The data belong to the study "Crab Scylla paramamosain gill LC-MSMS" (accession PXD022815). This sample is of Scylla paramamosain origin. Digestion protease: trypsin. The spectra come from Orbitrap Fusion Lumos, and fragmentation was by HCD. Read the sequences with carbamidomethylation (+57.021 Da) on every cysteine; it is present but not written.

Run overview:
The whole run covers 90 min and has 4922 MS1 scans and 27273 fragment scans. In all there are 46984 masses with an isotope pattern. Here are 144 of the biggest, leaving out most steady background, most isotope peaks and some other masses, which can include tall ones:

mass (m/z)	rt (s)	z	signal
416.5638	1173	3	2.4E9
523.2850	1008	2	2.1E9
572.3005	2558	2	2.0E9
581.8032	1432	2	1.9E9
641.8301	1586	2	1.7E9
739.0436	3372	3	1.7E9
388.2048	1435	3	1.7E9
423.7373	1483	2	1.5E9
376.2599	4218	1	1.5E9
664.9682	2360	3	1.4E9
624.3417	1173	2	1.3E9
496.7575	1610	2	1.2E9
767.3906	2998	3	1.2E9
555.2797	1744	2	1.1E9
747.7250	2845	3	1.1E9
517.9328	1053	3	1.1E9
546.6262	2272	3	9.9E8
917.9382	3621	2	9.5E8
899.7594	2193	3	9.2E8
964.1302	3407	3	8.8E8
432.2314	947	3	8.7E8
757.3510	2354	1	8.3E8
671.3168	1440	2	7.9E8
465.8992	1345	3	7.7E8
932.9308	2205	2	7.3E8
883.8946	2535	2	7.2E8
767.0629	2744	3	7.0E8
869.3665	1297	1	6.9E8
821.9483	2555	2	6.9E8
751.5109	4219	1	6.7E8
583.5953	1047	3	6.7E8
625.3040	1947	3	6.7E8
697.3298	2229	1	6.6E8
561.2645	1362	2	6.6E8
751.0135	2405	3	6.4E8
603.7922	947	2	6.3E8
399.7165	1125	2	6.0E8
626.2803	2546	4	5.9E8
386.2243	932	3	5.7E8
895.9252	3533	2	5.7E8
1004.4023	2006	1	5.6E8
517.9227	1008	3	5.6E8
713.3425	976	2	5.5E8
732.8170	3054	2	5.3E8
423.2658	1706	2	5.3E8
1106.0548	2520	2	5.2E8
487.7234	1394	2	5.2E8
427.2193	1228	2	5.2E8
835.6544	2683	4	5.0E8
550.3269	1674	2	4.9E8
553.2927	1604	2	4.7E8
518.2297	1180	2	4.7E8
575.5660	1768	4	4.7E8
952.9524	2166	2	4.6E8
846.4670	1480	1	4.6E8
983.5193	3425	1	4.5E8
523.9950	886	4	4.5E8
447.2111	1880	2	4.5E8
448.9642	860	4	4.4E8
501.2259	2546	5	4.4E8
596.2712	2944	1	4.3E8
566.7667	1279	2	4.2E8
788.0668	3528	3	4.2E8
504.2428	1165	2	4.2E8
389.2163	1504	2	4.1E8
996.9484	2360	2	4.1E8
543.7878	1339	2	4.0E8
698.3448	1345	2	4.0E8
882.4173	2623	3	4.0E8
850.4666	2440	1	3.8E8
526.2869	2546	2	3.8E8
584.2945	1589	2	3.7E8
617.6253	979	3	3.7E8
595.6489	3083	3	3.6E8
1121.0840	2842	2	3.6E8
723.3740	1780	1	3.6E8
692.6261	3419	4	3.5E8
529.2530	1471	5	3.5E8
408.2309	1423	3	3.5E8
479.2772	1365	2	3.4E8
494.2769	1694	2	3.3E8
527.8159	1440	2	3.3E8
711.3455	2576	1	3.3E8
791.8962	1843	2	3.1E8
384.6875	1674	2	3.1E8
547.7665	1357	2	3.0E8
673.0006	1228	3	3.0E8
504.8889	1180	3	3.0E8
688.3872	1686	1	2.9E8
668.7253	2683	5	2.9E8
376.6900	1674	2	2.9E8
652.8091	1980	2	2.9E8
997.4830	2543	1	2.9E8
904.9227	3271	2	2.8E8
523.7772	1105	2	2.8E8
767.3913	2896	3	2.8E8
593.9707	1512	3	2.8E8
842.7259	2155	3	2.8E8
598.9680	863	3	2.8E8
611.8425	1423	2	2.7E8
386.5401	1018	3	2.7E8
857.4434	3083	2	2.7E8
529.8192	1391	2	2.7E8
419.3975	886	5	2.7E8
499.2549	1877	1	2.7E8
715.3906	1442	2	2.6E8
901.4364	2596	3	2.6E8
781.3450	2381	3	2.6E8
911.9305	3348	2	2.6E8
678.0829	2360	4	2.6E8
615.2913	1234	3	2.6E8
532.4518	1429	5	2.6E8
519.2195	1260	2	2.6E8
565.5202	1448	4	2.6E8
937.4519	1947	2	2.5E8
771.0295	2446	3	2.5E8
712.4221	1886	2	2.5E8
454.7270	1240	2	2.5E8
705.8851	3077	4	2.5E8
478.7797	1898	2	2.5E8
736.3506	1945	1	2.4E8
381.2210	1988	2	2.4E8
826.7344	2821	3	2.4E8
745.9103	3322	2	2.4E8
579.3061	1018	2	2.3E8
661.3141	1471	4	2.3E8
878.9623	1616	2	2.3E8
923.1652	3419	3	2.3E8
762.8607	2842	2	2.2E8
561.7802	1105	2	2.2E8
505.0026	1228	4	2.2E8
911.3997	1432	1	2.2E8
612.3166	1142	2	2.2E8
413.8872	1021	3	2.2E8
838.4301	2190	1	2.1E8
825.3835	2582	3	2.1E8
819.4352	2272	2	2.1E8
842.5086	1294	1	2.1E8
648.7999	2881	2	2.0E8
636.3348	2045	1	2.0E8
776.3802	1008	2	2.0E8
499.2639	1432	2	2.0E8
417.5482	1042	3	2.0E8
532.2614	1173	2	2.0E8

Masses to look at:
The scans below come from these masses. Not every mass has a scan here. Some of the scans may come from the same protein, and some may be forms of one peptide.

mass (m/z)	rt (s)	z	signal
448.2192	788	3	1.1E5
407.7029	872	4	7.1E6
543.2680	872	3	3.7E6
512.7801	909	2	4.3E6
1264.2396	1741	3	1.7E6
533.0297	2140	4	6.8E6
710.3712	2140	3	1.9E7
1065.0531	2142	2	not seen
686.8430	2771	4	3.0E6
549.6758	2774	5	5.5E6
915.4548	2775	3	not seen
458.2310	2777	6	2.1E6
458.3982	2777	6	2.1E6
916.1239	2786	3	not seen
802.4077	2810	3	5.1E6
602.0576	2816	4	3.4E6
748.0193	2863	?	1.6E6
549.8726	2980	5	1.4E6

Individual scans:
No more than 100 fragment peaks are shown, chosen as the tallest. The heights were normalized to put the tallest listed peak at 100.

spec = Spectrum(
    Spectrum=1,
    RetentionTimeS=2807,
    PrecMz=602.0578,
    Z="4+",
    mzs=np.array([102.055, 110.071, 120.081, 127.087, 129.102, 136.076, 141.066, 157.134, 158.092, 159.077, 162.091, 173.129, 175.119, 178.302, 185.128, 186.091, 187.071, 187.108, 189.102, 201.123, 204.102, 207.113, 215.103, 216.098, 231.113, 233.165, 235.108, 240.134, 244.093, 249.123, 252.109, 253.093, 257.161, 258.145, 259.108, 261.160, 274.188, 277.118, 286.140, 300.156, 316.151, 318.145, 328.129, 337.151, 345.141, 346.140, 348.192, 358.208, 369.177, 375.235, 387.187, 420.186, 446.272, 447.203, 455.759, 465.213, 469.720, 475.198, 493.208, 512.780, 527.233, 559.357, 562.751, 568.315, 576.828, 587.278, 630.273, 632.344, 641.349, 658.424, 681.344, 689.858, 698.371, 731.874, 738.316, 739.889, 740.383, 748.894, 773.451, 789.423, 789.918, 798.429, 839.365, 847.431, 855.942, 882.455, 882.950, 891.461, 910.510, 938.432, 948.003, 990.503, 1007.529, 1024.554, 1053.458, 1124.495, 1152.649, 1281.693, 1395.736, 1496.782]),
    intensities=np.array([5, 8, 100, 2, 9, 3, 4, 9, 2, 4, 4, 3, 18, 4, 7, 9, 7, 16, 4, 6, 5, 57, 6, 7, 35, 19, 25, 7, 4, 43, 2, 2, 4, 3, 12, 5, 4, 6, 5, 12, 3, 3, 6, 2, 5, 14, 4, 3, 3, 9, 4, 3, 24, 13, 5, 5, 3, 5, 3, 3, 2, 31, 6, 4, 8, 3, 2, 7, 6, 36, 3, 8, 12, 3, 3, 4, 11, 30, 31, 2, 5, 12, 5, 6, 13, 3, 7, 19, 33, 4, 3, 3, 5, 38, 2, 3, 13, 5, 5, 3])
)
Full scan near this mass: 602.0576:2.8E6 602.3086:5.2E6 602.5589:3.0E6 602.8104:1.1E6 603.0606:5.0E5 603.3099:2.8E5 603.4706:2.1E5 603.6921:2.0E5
Annotation: y1 +R at 175.119, y2 +V at 274.188, y3 +T at 375.235, y4 +A at 446.272, y5 +L at 559.357, y6 +V at 658.424, y7 +D at 773.451, y8 +H at 910.510, y8^2 at 455.759, y9 +N at 1024.554, y9^2 at 512.780, y10 +K at 1152.649, y10^2 at 576.828, y11 +E at 1281.693, y11^2 at 641.349, y12 +N at 1395.736, y12^2 at 698.371, y13 +T at 1496.782, y13^2 at 748.894, y14^2 +V at 798.429, y15^2 +D at 855.942, y16^2 +A at 891.461, y17^2 +I at 948.003, y17^3 at 632.344, b2 +EF at 277.118, y1-NH3 at 158.092, y2-NH3 at 257.161, y3-NH3 at 358.208, y9-NH3 at 1007.529, y10-NH3^2 at 568.315, y12-NH3^2 at 689.858, y13-H2O^2 at 739.889, y13-NH3^2 at 740.383, y14-H2O^2 at 789.423, y14-NH3^2 at 789.918, y15-NH3^2 at 847.431, y16-H2O^2 at 882.455, y16-NH3^2 at 882.950, b2-H2O at 259.108, b3-H2O at 346.140, b4-H2O at 493.208, a1 at 102.055, a2 at 249.123, internal-IA-CO at 157.134, internal-AD-CO at 159.077, internal-VT-CO at 173.129, internal-IA at 185.128, internal-AD at 187.071, internal-DV-CO at 187.108, internal-VT at 201.123, internal-FS-CO at 207.113, internal-DV at 215.103, internal-TN at 216.098, internal-FI-CO at 233.165, internal-FS at 235.108, internal-EK-H2O at 240.134, internal-NE at 244.093, internal-NH at 252.109, internal-HD at 253.093, internal-EK at 258.145, internal-FI at 261.160, internal-ADV at 286.140, internal-IAD at 300.156, internal-DVT at 316.151, internal-TNE at 345.141, internal-SFI at 348.192, internal-ADVT at 387.187, immonium H at 110.071, immonium F at 120.081
Best hit: EFSFIADVTNEKNHDVLATVR
Assignment confidence: 0.99

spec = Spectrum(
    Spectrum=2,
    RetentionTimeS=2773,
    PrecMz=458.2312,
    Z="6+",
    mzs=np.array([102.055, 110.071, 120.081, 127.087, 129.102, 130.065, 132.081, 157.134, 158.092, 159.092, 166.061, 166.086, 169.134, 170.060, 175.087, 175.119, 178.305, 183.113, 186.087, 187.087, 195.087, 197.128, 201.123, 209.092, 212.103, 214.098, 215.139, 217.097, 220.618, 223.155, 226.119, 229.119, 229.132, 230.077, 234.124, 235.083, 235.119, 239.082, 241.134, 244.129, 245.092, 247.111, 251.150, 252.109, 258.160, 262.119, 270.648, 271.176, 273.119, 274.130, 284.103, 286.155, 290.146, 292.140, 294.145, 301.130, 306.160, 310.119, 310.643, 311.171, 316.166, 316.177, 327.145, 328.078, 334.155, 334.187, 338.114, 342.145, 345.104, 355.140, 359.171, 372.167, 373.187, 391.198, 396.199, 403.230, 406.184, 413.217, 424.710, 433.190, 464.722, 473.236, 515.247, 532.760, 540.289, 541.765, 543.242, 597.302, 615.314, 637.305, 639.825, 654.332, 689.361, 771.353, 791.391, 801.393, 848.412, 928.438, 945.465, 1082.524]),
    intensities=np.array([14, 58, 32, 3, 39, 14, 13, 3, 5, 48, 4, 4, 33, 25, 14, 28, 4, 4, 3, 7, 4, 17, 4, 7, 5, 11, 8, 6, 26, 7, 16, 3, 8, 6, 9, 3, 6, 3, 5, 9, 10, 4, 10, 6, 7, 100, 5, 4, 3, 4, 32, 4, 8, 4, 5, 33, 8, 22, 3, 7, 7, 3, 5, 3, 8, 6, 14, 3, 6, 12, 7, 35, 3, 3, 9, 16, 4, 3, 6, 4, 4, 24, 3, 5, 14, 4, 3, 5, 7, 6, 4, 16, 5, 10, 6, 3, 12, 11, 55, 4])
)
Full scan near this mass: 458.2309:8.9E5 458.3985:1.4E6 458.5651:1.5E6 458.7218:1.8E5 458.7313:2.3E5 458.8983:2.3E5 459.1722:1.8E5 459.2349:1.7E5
Annotation: y1 +R at 175.119, y2 +D at 290.146, y3 +L at 403.230, y4 +H at 540.289, y4^2 at 270.648, y5 +N at 654.332, y6 +H at 791.391, y6^2 at 396.199, y7 +G at 848.412, y7^2 at 424.710, y8 +P at 945.465, y8^2 at 473.236, y9 +H at 1082.524, y9^2 at 541.765, b2 +WN at 301.130, b3 +A at 372.167, y1-NH3 at 158.092, y2-NH3 at 273.119, y5-NH3 at 637.305, y8-NH3 at 928.438, y8-NH3^2 at 464.722, y9-H2O^2 at 532.760, b2-NH3 at 284.103, b3-NH3 at 355.140, internal-NA at 186.087, internal-GH at 195.087, internal-LD-CO at 201.123, internal-LH-CO at 223.155, internal-LD at 229.119, internal-HP at 235.119, internal-DK at 244.129, internal-VM(ox) at 247.111, internal-LH at 251.150, internal-HN at 252.109, internal-WV-CO at 258.160, internal-WV at 286.155, internal-HPG at 292.140, internal-FW-CO at 306.160, internal-FW at 334.155, internal-DKF at 391.198, internal-PGHN at 406.184, internal-WVM(ox) at 433.190, internal-PGHNH at 543.242, immonium E at 102.055, immonium H at 110.071, immonium F at 120.081, immonium W at 159.092
Best hit: WNAIELDKFWVM(ox)LHPGHNHLDR
Assignment confidence: 0.99

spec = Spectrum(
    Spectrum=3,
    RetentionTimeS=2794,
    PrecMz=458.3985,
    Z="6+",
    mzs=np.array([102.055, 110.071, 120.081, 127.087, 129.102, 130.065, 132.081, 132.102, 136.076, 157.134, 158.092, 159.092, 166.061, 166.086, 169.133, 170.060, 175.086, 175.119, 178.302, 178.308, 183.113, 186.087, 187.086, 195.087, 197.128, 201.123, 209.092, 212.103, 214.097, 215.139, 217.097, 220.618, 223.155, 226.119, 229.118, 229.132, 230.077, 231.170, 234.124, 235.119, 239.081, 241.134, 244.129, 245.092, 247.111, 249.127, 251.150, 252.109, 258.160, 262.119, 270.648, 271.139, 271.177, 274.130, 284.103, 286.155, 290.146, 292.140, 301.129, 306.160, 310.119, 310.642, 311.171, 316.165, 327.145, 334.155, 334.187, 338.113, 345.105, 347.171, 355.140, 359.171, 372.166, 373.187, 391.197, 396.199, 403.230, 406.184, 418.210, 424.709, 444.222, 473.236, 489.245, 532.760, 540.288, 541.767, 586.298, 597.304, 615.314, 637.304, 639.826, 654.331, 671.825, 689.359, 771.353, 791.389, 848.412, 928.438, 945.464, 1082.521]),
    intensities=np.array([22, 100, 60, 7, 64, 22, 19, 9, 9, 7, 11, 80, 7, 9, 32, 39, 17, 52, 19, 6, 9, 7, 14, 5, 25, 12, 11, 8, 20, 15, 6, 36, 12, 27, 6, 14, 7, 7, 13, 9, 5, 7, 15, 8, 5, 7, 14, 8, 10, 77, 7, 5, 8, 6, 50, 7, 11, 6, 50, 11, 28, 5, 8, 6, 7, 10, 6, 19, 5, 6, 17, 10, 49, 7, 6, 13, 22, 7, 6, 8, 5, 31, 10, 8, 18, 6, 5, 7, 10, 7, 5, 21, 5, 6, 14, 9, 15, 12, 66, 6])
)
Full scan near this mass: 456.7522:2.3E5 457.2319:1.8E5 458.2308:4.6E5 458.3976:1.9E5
Annotation: y1 +R at 175.119, y2 +D at 290.146, y3 +L at 403.230, y4 +H at 540.288, y4^2 at 270.648, y5 +N at 654.331, y6 +H at 791.389, y6^2 at 396.199, y7 +G at 848.412, y7^2 at 424.709, y8 +P at 945.464, y8^2 at 473.236, y9 +H at 1082.521, y9^2 at 541.767, y11^2 +M(ox)L at 671.825, b2 +WN at 301.129, b3 +A at 372.166, y1-NH3 at 158.092, y5-NH3 at 637.304, y8-NH3 at 928.438, y9-H2O^2 at 532.760, y11-CH4SO^2 at 639.826, b2-NH3 at 284.103, b3-NH3 at 355.140, internal-NA at 186.087, internal-GH at 195.087, internal-LD-CO at 201.123, internal-LH-CO at 223.155, internal-LD at 229.118, internal-HP at 235.119, internal-DK at 244.129, internal-VM(ox) at 247.111, internal-LH at 251.150, internal-HN at 252.109, internal-WV-CO at 258.160, internal-WV at 286.155, internal-HPG at 292.140, internal-FW-CO at 306.160, internal-FW at 334.155, internal-DKF at 391.197, internal-PGHN at 406.184, immonium E at 102.055, immonium H at 110.071, immonium F at 120.081, immonium W at 159.092
Best hit: WNAIELDKFWVM(ox)LHPGHNHLDR via the M+1 peak
Assignment confidence: 0.99

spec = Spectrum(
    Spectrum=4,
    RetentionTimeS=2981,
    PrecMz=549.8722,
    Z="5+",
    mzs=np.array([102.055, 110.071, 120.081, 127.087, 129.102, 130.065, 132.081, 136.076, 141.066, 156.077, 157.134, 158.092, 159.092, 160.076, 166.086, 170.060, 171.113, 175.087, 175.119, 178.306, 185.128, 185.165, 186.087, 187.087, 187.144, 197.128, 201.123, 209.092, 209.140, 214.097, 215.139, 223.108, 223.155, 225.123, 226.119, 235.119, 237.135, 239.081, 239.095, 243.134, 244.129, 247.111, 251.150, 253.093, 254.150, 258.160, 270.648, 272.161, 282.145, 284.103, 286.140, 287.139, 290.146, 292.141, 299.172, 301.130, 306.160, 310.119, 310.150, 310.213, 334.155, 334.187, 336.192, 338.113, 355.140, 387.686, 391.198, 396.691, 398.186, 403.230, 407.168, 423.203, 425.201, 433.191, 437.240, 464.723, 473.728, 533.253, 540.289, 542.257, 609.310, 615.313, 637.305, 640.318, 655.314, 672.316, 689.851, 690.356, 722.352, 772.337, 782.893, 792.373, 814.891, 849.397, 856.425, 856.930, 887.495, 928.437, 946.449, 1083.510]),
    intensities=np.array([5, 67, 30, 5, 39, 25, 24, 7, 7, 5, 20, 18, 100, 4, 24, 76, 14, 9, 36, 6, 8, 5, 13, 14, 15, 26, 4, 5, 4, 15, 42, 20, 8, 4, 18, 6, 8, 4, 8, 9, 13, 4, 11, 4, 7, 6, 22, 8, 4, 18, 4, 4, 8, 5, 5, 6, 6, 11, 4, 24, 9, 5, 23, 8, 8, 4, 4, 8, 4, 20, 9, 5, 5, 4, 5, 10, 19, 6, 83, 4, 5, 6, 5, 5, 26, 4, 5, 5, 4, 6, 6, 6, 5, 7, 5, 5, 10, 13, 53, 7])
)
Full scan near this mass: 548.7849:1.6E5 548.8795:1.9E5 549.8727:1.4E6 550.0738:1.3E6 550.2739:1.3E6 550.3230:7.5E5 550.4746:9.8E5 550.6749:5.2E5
Compared with scan 2, this peptide measures about 0.98 Da heavier. Recurring here: that scan's b2, y1, y2, y3, y4 and y4^2. Shifted by that mass, divided by the ion's charge: that scan's y5 to 655.314, y6 to 792.373, y6^2 to 396.691, y7 to 849.397, y7^2 to 425.201.
Annotation: y1 +R at 175.119, y2 +D at 290.146, y3 +L at 403.230, y4 +H at 540.289, y4^2 at 270.648, y5 +N(deam) at 655.314, y6 +H at 792.373, y6^2 at 396.691, y7 +G at 849.397, y7^2 at 425.201, y8 +P at 946.449, y8^2 at 473.728, y9 +H at 1083.510, y9^2 at 542.257, y11^2 +M(ox)L at 672.316, y13^2 +WV at 814.891, b2 +WN at 301.130, y1-NH3 at 158.092, y5-H2O at 637.305, y6-H2O^2 at 387.686, y8-H2O at 928.437, y8-H2O^2 at 464.723, y9-H2O^2 at 533.253, y11-CH4SO^2 at 640.318, y13-CH4SO^2 at 782.893, b2-NH3 at 284.103, b3-NH3 at 355.140, internal-AI-CO at 157.134, internal-AI at 185.128, internal-NA at 186.087, internal-IE-CO at 215.139, internal-LH-CO at 223.155, internal-IE-H2O at 225.123, internal-HP at 235.119, internal-IE at 243.134, internal-DK at 244.129, internal-VM(ox) at 247.111, internal-LH at 251.150, internal-HN(deam) at 253.093, internal-HPG at 292.141, internal-NAI at 299.172, internal-FW-CO at 306.160, internal-FW at 334.155, internal-DKF at 391.198, internal-M(ox)LH at 398.186, internal-PGHN(deam) at 407.168, internal-WVM(ox) at 433.191, immonium E at 102.055, immonium H at 110.071, immonium F at 120.081, immonium W at 159.092
Best hit: WNAIELDKFWVM(ox)LHPGHN(deam)HLDR
Assignment confidence: 0.99

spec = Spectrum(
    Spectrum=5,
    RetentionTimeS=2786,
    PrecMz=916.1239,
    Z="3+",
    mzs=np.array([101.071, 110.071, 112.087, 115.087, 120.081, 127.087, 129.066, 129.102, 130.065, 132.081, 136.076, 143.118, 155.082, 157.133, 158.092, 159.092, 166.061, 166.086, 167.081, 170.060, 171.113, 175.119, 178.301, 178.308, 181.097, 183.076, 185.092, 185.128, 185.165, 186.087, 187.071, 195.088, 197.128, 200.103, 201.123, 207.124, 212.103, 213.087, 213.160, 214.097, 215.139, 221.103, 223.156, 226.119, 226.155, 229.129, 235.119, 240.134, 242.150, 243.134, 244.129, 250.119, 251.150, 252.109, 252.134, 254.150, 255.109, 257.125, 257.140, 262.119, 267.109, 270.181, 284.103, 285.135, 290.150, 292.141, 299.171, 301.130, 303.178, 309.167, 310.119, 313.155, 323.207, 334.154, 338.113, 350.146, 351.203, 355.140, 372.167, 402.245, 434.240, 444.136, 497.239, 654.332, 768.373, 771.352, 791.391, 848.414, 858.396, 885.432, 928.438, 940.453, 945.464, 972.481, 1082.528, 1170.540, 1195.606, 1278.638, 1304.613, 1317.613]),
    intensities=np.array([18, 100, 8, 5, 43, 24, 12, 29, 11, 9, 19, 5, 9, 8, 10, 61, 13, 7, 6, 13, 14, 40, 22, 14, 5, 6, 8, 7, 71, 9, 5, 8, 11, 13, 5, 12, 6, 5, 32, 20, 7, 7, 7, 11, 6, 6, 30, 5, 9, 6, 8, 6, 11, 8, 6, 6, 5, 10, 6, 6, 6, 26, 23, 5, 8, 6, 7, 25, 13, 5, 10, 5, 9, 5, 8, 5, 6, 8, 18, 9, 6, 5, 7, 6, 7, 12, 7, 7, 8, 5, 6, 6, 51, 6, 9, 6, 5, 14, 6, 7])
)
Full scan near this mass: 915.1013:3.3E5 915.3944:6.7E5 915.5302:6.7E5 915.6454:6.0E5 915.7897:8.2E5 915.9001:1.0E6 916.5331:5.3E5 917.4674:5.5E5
Annotation: y1 +R at 175.119, y2 +D at 290.150, y5 +NHL at 654.332, y6 +H at 791.391, y7 +G at 848.414, y8 +P at 945.464, y9 +H at 1082.528, y10 +L at 1195.606, b2 +WN at 301.130, b3 +A at 372.167, y1-NH3 at 158.092, y8-NH3 at 928.438, y11-CH4SO at 1278.638, b2-NH3 at 284.103, b3-NH3 at 355.140, internal-HPG at 292.141, internal-NAI at 299.171, immonium H at 110.071, immonium R-NH3 at 112.087, immonium F at 120.081, immonium W at 159.092
Best hit: WNAIELDKFWVM(ox)LHPGHNHLDR via the M+2 peak
Assignment confidence: 0.90

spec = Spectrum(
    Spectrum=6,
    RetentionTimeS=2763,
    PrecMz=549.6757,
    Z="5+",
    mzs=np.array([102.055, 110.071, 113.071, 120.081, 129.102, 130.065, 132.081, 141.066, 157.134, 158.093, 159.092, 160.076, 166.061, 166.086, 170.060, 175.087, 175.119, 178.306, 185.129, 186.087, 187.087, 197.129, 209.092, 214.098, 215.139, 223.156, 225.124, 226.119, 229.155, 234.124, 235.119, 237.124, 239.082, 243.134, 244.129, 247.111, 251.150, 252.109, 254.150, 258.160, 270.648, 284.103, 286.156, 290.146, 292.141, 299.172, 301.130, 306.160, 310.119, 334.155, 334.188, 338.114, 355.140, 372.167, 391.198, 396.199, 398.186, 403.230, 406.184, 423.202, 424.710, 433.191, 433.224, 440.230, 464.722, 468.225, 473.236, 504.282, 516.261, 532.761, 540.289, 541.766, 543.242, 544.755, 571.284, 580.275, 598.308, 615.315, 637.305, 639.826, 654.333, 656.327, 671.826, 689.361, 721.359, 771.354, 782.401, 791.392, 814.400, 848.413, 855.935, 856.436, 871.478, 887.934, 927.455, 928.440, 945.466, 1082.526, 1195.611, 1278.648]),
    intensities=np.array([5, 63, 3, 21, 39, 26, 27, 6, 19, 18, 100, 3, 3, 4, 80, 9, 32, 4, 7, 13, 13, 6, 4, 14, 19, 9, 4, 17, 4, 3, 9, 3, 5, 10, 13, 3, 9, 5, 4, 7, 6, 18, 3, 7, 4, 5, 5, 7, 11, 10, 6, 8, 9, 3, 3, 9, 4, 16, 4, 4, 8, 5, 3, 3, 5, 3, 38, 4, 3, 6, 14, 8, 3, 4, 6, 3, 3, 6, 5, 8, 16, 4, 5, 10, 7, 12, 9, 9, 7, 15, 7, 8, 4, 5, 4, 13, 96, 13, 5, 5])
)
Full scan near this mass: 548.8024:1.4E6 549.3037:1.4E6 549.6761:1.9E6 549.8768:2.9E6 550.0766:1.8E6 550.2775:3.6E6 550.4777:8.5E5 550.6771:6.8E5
The same neutral mass as scan 2, in a different charge state and at about the same time. Recurring here: that scan's y6, y6^2, y7, y7^2, y8, y8^2, y9 and y9^2.
Annotation: y1 +R at 175.119, y2 +D at 290.146, y3 +L at 403.230, y4 +H at 540.289, y4^2 at 270.648, y5 +N at 654.333, y6 +H at 791.392, y6^2 at 396.199, y7 +G at 848.413, y7^2 at 424.710, y8 +P at 945.466, y8^2 at 473.236, y9 +H at 1082.526, y9^2 at 541.766, y10 +L at 1195.611, y10^2 at 598.308, y11^2 +M(ox) at 671.826, y12^2 +V at 721.359, y13^2 +W at 814.400, y14^2 +F at 887.934, b2 +WN at 301.130, b3 +A at 372.167, y1-NH3 at 158.093, y5-NH3 at 637.305, y8-H2O at 927.455, y8-NH3 at 928.440, y8-NH3^2 at 464.722, y9-H2O^2 at 532.761, y11-CH4SO at 1278.648, y11-CH4SO^2 at 639.826, y12-CH4SO^2 at 689.361, y13-CH4SO^2 at 782.401, y14-CH4SO^2 at 855.935, b2-NH3 at 284.103, b3-NH3 at 355.140, b4-NH3 at 468.225, internal-AI-CO at 157.134, internal-AI at 185.129, internal-NA at 186.087, internal-IE-CO at 215.139, internal-LH-CO at 223.156, internal-IE-H2O at 225.124, internal-HP at 235.119, internal-IE at 243.134, internal-DK at 244.129, internal-VM(ox) at 247.111, internal-LH at 251.150, internal-HN at 252.109, internal-WV-CO at 258.160, internal-WV at 286.156, internal-HPG at 292.141, internal-NAI at 299.172, internal-FW-CO at 306.160, internal-FW at 334.155, internal-DKF at 391.198, internal-M(ox)LH at 398.186, internal-PGHN at 406.184, internal-WVM(ox) at 433.191, internal-FWV at 433.224, internal-LDKF at 504.282, internal-PGHNH at 543.242, internal-PGHNHL at 656.327, immonium E at 102.055, immonium H at 110.071, immonium F at 120.081, immonium W at 159.092, y14-CH4SO^2+i at 856.436
Best hit: WNAIELDKFWVM(ox)LHPGHNHLDR
Assignment confidence: 0.99

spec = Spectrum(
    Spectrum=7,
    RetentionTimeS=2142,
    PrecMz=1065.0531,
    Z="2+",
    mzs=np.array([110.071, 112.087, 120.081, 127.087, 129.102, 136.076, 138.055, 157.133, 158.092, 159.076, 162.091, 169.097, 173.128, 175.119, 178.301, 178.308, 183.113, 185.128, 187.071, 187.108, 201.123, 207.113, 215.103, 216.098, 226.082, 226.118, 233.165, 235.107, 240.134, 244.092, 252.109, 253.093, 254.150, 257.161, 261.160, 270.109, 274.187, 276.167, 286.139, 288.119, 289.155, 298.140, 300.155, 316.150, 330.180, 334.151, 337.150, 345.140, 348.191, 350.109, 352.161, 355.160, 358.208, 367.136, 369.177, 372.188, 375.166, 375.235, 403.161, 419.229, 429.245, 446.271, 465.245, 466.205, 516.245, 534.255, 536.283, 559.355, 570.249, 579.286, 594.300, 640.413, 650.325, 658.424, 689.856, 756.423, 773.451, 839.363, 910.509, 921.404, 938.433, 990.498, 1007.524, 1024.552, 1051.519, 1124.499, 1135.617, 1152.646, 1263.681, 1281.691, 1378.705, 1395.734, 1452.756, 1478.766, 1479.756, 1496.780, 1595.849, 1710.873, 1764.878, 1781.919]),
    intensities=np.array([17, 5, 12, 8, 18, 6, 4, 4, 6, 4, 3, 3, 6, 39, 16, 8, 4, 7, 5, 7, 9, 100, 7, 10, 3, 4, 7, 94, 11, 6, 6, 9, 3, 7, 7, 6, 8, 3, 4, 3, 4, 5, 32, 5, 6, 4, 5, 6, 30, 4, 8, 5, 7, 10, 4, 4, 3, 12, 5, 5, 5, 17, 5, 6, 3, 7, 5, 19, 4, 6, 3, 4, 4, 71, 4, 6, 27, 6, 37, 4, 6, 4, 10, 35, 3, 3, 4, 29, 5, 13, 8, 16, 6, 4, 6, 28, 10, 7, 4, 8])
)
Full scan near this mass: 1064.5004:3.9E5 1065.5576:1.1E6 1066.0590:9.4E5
Compared with scan 1, the neutral mass is about 276.11 Da lighter. Shared peaks include scan 1's y6, y7, y8, y9, y10, y11, y12 and y13.
Annotation: y1 +R at 175.119, y2 +V at 274.187, y3 +T at 375.235, y4 +A at 446.271, y5 +L at 559.355, y6 +V at 658.424, y7 +D at 773.451, y8 +H at 910.509, y9 +N at 1024.552, y10 +K at 1152.646, y11 +E at 1281.691, y12 +N at 1395.734, y13 +T at 1496.780, y14 +V at 1595.849, y15 +D at 1710.873, y16 +A at 1781.919, b2 +SF at 235.107, b3 +I at 348.191, b4 +A at 419.229, b5 +D at 534.255, y1-NH3 at 158.092, y2-NH3 at 257.161, y3-NH3 at 358.208, y4-NH3 at 429.245, y6-H2O at 640.413, y7-NH3 at 756.423, y9-NH3 at 1007.524, y10-NH3 at 1135.617, y11-H2O at 1263.681, y12-NH3 at 1378.705, y12-NH3^2 at 689.856, y13-H2O at 1478.766, y13-NH3 at 1479.756, y16-NH3 at 1764.878, b3-H2O at 330.180, b5-H2O at 516.245, a2 at 207.113, internal-IA-CO at 157.133, internal-AD-CO at 159.076, internal-VT-CO at 173.128, internal-VT-H2O at 183.113, internal-IA at 185.128, internal-AD at 187.071, internal-DV-CO at 187.108, internal-VT at 201.123, internal-DV at 215.103, internal-TN at 216.098, internal-NE-H2O at 226.082, internal-FI-CO at 233.165, internal-NE at 244.092, internal-NH at 252.109, internal-HD at 253.093, internal-FI at 261.160, internal-ADV at 286.139, internal-DVT-H2O at 298.140, internal-IAD at 300.155, internal-DVT at 316.150, internal-TNE at 345.140, internal-HDV at 352.161, internal-NHD at 367.136, internal-NEK at 372.188, internal-HDVL at 465.245, internal-NHDV at 466.205, immonium H at 110.071, immonium R-NH3 at 112.087, immonium F at 120.081
Best hit: SFIADVTNEKNHDVLATVR
Assignment confidence: 0.99

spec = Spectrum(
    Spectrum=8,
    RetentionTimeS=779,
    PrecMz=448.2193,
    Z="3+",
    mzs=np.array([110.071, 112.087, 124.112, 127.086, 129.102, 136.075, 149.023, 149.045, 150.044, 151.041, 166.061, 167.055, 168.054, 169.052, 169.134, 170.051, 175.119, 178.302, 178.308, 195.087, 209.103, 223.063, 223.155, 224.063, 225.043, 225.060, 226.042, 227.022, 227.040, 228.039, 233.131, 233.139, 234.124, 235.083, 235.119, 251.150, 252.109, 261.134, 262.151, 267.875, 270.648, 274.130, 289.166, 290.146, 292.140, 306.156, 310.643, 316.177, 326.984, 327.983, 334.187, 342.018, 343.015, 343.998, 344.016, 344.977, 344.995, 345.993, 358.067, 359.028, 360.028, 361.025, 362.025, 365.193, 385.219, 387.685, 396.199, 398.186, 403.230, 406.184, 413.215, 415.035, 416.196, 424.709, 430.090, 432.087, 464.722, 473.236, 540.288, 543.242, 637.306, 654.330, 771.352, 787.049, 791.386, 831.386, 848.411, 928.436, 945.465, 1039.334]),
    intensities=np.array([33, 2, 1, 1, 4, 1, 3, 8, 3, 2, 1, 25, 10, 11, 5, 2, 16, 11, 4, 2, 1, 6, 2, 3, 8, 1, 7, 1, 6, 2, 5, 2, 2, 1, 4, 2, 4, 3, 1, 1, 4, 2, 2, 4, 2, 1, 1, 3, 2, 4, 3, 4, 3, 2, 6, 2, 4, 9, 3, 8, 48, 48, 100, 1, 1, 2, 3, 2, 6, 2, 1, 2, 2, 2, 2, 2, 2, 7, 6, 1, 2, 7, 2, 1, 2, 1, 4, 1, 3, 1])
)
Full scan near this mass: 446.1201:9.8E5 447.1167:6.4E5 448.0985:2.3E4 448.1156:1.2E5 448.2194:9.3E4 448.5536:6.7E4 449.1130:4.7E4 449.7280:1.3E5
Against scan 6, this peptide measures about 1401.71 Da lighter. The peaks in common include that scan's y4^2, y5, y6, y6^2, y7, y7^2, y8 and y8^2.
Annotation: y1 +R at 175.119, y2 +D at 290.146, y3 +L at 403.230, y4 +H at 540.288, y4^2 at 270.648, y5 +N at 654.330, y6 +H at 791.386, y6^2 at 396.199, y7 +G at 848.411, y7^2 at 424.709, y8 +P at 945.465, y8^2 at 473.236, b3 +M(ox)LH at 398.186, y3-H2O at 385.219, y5-NH3 at 637.306, y6-NH3^2 at 387.685, y7-NH3 at 831.386, y7-NH3^2 at 416.196, y8-NH3 at 928.436, y8-NH3^2 at 464.722, b3-CH4SO at 334.187, a2 at 233.131, internal-HPG at 292.140, internal-NHL at 365.193, internal-PGHN at 406.184, internal-PGHNH at 543.242, immonium H at 110.071, immonium R-NH3 at 112.087
Best hit: M(ox)LHPGHNHLDR
Assignment confidence: 0.98

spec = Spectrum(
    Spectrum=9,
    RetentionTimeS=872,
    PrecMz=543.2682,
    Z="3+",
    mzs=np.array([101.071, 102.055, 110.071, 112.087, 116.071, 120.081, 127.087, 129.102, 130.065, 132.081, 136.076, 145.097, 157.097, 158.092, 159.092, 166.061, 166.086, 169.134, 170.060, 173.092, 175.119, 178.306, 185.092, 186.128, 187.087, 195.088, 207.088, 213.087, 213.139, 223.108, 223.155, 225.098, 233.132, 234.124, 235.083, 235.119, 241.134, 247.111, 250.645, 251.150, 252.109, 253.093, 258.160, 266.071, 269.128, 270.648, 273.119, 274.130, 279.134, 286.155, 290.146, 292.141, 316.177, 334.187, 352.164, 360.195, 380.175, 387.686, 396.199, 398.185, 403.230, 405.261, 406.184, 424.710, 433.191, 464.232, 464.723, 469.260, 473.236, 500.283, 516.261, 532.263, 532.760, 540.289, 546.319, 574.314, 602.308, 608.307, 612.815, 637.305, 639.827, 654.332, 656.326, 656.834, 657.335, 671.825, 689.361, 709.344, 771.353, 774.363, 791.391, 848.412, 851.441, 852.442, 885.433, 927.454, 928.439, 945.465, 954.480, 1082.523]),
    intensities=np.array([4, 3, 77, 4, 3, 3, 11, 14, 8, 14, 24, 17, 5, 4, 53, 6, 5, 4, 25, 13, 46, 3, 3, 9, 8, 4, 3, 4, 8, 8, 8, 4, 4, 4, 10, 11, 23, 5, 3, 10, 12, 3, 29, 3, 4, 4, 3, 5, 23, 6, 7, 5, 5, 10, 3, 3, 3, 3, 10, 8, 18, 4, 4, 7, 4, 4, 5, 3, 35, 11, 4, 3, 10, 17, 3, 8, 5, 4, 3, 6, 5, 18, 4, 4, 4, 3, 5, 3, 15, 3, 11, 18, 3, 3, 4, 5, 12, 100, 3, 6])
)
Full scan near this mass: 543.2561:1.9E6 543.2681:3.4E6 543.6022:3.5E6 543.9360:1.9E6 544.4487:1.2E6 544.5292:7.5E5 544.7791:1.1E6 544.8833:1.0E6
Against scan 8, this peptide measures about 285.15 Da heavier. The peaks in common include scan 8's y4^2, y5, y6, y6^2, y7, y7^2, y8 and y8^2.
Annotation: y1 +R at 175.119, y2 +D at 290.146, y3 +L at 403.230, y4 +H at 540.289, y4^2 at 270.648, y5 +N at 654.332, y6 +H at 791.391, y6^2 at 396.199, y7 +G at 848.412, y7^2 at 424.710, y8 +P at 945.465, y8^2 at 473.236, y9 +H at 1082.523, y11^2 +M(ox)L at 671.825, b2 +WV at 286.155, b3 +M(ox) at 433.191, y1-NH3 at 158.092, y2-NH3 at 273.119, y5-NH3 at 637.305, y6-NH3 at 774.363, y6-NH3^2 at 387.686, y8-H2O at 927.454, y8-NH3 at 928.439, y8-H2O^2 at 464.232, y8-NH3^2 at 464.723, y9-H2O^2 at 532.760, y11-CH4SO^2 at 639.827, a2 at 258.160, internal-GH at 195.088, internal-LH-CO at 223.155, internal-HP at 235.119, internal-VM(ox) at 247.111, internal-LH at 251.150, internal-HN at 252.109, internal-HPG at 292.141, internal-VM(ox)L at 360.195, internal-M(ox)LH at 398.185, internal-PGHN at 406.184, internal-PGHNHL at 656.326, immonium H at 110.071, immonium R-NH3 at 112.087, immonium W at 159.092
Best hit: WVM(ox)LHPGHNHLDR
Assignment confidence: 0.99

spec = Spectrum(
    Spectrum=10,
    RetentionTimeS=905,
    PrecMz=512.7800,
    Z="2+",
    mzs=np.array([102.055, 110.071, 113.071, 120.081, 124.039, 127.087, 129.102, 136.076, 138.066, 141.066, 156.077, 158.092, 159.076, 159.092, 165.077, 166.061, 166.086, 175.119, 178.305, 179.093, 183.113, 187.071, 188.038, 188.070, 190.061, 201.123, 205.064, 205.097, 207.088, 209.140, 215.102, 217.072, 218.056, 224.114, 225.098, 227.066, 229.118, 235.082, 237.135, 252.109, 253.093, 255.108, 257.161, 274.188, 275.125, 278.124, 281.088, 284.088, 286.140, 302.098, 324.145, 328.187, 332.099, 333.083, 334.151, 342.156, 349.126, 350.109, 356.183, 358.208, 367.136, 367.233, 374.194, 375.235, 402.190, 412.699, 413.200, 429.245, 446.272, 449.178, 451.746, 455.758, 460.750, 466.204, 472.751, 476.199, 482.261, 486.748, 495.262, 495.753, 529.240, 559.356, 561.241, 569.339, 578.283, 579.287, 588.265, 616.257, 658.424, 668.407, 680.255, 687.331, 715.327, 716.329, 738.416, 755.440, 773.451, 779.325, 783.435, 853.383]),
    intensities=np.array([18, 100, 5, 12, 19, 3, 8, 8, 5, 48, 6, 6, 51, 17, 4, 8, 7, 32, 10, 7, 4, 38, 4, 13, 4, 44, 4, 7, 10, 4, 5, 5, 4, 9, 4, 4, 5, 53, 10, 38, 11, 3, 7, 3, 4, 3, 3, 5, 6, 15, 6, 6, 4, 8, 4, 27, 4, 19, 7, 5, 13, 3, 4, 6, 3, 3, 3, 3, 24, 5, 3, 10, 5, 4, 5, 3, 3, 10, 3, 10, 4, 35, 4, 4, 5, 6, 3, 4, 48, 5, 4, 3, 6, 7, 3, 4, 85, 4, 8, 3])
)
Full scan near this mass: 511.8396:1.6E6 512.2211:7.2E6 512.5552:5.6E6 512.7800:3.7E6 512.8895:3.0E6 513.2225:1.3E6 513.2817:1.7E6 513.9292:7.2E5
Against scan 7, this peptide measures about 1104.55 Da lighter. The peaks in common include that scan's y1, y2, y3, y4, y5, y6 and y7.
Annotation: y1 +R at 175.119, y2 +V at 274.188, y3 +T at 375.235, y4 +A at 446.272, y5 +L at 559.356, y6 +V at 658.424, y7 +D at 773.451, y8^2 +H at 455.758, b2 +NH at 252.109, b3 +D at 367.136, b4 +V at 466.204, b5 +L at 579.287, y1-NH3 at 158.092, y2-NH3 at 257.161, y3-NH3 at 358.208, y4-NH3 at 429.245, y7-H2O at 755.440, b2-NH3 at 235.082, b3-H2O at 349.126, b3-NH3 at 350.109, b4-NH3 at 449.178, a2 at 224.114, internal-TV-H2O at 183.113, internal-TV at 201.123, internal-DV at 215.102, internal-HD-CO at 225.098, internal-HD at 253.093, internal-DVL at 328.187, immonium H at 110.071
Best hit: NHDVLATVR
Assignment confidence: 0.99

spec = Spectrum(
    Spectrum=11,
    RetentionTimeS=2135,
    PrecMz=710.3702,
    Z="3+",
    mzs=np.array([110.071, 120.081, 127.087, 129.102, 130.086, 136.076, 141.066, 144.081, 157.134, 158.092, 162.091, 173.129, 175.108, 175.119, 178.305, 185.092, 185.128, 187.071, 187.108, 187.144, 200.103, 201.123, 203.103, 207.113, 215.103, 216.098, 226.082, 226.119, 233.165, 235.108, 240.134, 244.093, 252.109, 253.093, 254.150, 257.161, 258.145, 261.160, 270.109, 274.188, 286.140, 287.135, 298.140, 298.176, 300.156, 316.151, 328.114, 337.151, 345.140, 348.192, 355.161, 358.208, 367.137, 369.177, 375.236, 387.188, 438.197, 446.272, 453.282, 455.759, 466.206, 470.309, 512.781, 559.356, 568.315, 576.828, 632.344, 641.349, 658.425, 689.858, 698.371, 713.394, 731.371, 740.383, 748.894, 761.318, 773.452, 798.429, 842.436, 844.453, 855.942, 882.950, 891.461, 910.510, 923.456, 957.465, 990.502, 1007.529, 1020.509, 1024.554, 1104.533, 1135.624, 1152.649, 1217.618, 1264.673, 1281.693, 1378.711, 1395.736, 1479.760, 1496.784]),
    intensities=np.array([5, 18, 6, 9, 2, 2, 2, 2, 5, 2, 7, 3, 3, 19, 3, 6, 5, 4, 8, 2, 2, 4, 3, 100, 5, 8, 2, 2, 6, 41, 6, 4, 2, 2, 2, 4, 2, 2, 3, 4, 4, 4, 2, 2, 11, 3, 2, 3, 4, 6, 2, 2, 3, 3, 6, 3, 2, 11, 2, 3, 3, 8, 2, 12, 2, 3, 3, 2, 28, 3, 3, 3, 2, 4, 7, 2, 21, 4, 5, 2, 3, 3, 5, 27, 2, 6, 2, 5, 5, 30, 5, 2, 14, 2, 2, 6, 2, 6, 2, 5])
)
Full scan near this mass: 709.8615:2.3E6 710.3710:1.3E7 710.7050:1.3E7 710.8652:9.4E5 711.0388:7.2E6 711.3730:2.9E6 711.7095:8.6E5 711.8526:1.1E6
Same neutral mass as scan 7, in a different charge state and at about the same time. The peaks in common include that scan's y6, y7, y8, y9, y10, y11, y12 and y13.
Annotation: y1 +R at 175.119, y2 +V at 274.188, y3 +T at 375.236, y4 +A at 446.272, y5 +L at 559.356, y6 +V at 658.425, y7 +D at 773.452, y8 +H at 910.510, y8^2 at 455.759, y9 +N at 1024.554, y9^2 at 512.781, y10 +K at 1152.649, y10^2 at 576.828, y11 +E at 1281.693, y11^2 at 641.349, y12 +N at 1395.736, y12^2 at 698.371, y13 +T at 1496.784, y13^2 at 748.894, y14^2 +V at 798.429, y15^2 +D at 855.942, y16^2 +A at 891.461, b2 +SF at 235.108, b3 +I at 348.192, y1-NH3 at 158.092, y2-NH3 at 257.161, y3-NH3 at 358.208, y9-NH3 at 1007.529, y10-NH3 at 1135.624, y10-NH3^2 at 568.315, y11-NH3 at 1264.673, y11-H2O^2 at 632.344, y12-NH3 at 1378.711, y12-NH3^2 at 689.858, y13-NH3 at 1479.760, y13-NH3^2 at 740.383, y16-NH3^2 at 882.950, a2 at 207.113, internal-IA-CO at 157.134, internal-VT-CO at 173.129, internal-IA at 185.128, internal-AD at 187.071, internal-DV-CO at 187.108, internal-VT at 201.123, internal-DV at 215.103, internal-TN at 216.098, internal-NE-H2O at 226.082, internal-FI-CO at 233.165, internal-EK-H2O at 240.134, internal-NE at 244.093, internal-NH at 252.109, internal-HD at 253.093, internal-EK at 258.145, internal-FI at 261.160, internal-ADV at 286.140, internal-DVT-H2O at 298.140, internal-IAD at 300.156, internal-DVT at 316.151, internal-TNE at 345.140, internal-NHD at 367.137, internal-ADVT at 387.188, internal-NHDV at 466.206, immonium H at 110.071, immonium F at 120.081
Best hit: SFIADVTNEKNHDVLATVR
Assignment confidence: 0.99

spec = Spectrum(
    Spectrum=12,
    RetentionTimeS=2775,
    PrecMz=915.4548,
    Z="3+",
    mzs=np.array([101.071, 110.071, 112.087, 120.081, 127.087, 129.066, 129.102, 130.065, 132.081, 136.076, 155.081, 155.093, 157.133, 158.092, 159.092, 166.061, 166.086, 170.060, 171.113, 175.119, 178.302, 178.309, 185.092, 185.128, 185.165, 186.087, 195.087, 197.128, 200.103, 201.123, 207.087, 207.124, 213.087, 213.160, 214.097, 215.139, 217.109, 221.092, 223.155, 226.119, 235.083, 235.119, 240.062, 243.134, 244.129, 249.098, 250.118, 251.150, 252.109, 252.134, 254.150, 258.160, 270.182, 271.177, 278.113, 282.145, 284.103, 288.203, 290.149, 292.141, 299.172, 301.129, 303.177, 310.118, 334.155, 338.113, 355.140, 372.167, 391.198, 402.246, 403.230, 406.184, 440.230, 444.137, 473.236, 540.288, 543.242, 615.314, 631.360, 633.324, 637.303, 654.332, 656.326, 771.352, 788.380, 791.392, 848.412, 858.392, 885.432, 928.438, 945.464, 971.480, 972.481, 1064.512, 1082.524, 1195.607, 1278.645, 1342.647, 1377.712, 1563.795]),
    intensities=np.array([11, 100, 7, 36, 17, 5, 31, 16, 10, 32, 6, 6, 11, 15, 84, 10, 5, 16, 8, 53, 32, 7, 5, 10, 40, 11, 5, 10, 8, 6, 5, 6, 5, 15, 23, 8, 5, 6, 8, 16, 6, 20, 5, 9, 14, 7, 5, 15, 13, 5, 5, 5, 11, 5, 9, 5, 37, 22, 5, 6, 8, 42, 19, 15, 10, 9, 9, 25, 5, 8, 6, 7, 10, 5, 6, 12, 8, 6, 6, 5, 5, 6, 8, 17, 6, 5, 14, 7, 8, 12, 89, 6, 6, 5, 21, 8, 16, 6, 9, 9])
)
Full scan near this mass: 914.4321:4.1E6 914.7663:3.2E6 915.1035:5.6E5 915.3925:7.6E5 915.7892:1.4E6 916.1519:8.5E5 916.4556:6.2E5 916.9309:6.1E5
Same neutral mass as scan 6, at another charge and at about the same time. The peaks in common include that scan's y4, y5, y6, y7, y8, y8^2, y9 and y10.
Annotation: y1 +R at 175.119, y2 +D at 290.149, y3 +L at 403.230, y4 +H at 540.288, y5 +N at 654.332, y6 +H at 791.392, y7 +G at 848.412, y8 +P at 945.464, y8^2 at 473.236, y9 +H at 1082.524, y10 +L at 1195.607, y11 +M(ox) at 1342.647, b2 +WN at 301.129, b3 +A at 372.167, y1-NH3 at 158.092, y5-NH3 at 637.303, y8-NH3 at 928.438, y9-H2O at 1064.512, y11-CH4SO at 1278.645, y12-CH4SO at 1377.712, y13-CH4SO at 1563.795, b2-NH3 at 284.103, b3-NH3 at 355.140, internal-PG-CO at 127.087, internal-PG at 155.081, internal-AI-CO at 157.133, internal-AI at 185.128, internal-NA at 186.087, internal-GH at 195.087, internal-HP-CO at 207.124, internal-IE-CO at 215.139, internal-LH-CO at 223.155, internal-HP at 235.119, internal-IE at 243.134, internal-DK at 244.129, internal-LH at 251.150, internal-HN at 252.109, internal-HPG at 292.141, internal-NAI at 299.172, internal-FW at 334.155, internal-DKF at 391.198, internal-PGHN at 406.184, internal-PGHNH at 543.242, internal-PGHNHL at 656.326, immonium H at 110.071, immonium R-NH3 at 112.087, immonium F at 120.081, immonium W at 159.092
Best hit: WNAIELDKFWVM(ox)LHPGHNHLDR
Assignment confidence: 0.99

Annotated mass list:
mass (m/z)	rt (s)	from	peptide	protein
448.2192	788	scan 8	M(ox)LHPGHNHLDR	Tyrosinase copper-binding domain-containing protein (A0AAW0T520)
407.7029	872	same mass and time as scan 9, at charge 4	WVM(ox)LHPGHNHLDR	Tyrosinase copper-binding domain-containing protein (A0AAW0T520)
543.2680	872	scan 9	WVM(ox)LHPGHNHLDR	Tyrosinase copper-binding domain-containing protein (A0AAW0T520)
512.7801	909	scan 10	NHDVLATVR	Tyrosinase copper-binding domain-containing protein (A0AAW0T520)
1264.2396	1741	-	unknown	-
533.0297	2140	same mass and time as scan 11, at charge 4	SFIADVTNEKNHDVLATVR	Tyrosinase copper-binding domain-containing protein (A0AAW0T520)
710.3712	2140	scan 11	SFIADVTNEKNHDVLATVR	Tyrosinase copper-binding domain-containing protein (A0AAW0T520)
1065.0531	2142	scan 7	SFIADVTNEKNHDVLATVR	Tyrosinase copper-binding domain-containing protein (A0AAW0T520)
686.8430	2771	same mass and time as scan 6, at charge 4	WNAIELDKFWVM(ox)LHPGHNHLDR	Tyrosinase copper-binding domain-containing protein (A0AAW0T520)
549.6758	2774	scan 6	WNAIELDKFWVM(ox)LHPGHNHLDR	Tyrosinase copper-binding domain-containing protein (A0AAW0T520)
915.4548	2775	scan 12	WNAIELDKFWVM(ox)LHPGHNHLDR	Tyrosinase copper-binding domain-containing protein (A0AAW0T520)
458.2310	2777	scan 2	WNAIELDKFWVM(ox)LHPGHNHLDR	Tyrosinase copper-binding domain-containing protein (A0AAW0T520)
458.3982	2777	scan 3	WNAIELDKFWVM(ox)LHPGHNHLDR via the M+1 peak	Tyrosinase copper-binding domain-containing protein (A0AAW0T520)
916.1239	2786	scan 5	WNAIELDKFWVM(ox)LHPGHNHLDR via the M+2 peak	Tyrosinase copper-binding domain-containing protein (A0AAW0T520)
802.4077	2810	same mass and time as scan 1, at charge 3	EFSFIADVTNEKNHDVLATVR	Tyrosinase copper-binding domain-containing protein (A0AAW0T520)
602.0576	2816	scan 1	EFSFIADVTNEKNHDVLATVR	Tyrosinase copper-binding domain-containing protein (A0AAW0T520)
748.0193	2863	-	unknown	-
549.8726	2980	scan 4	WNAIELDKFWVM(ox)LHPGHN(deam)HLDR	Tyrosinase copper-binding domain-containing protein (A0AAW0T520)

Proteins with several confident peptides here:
- Scans 1, 2, 3, 4, 5, 6, 7, 8, 9, 10, 11 and 12: 6 peptides of Tyrosinase copper-binding domain-containing protein (O3P69_015327, A0AAW0T520). These scans cover residues 476-496 and 517-538 of its 668 residues.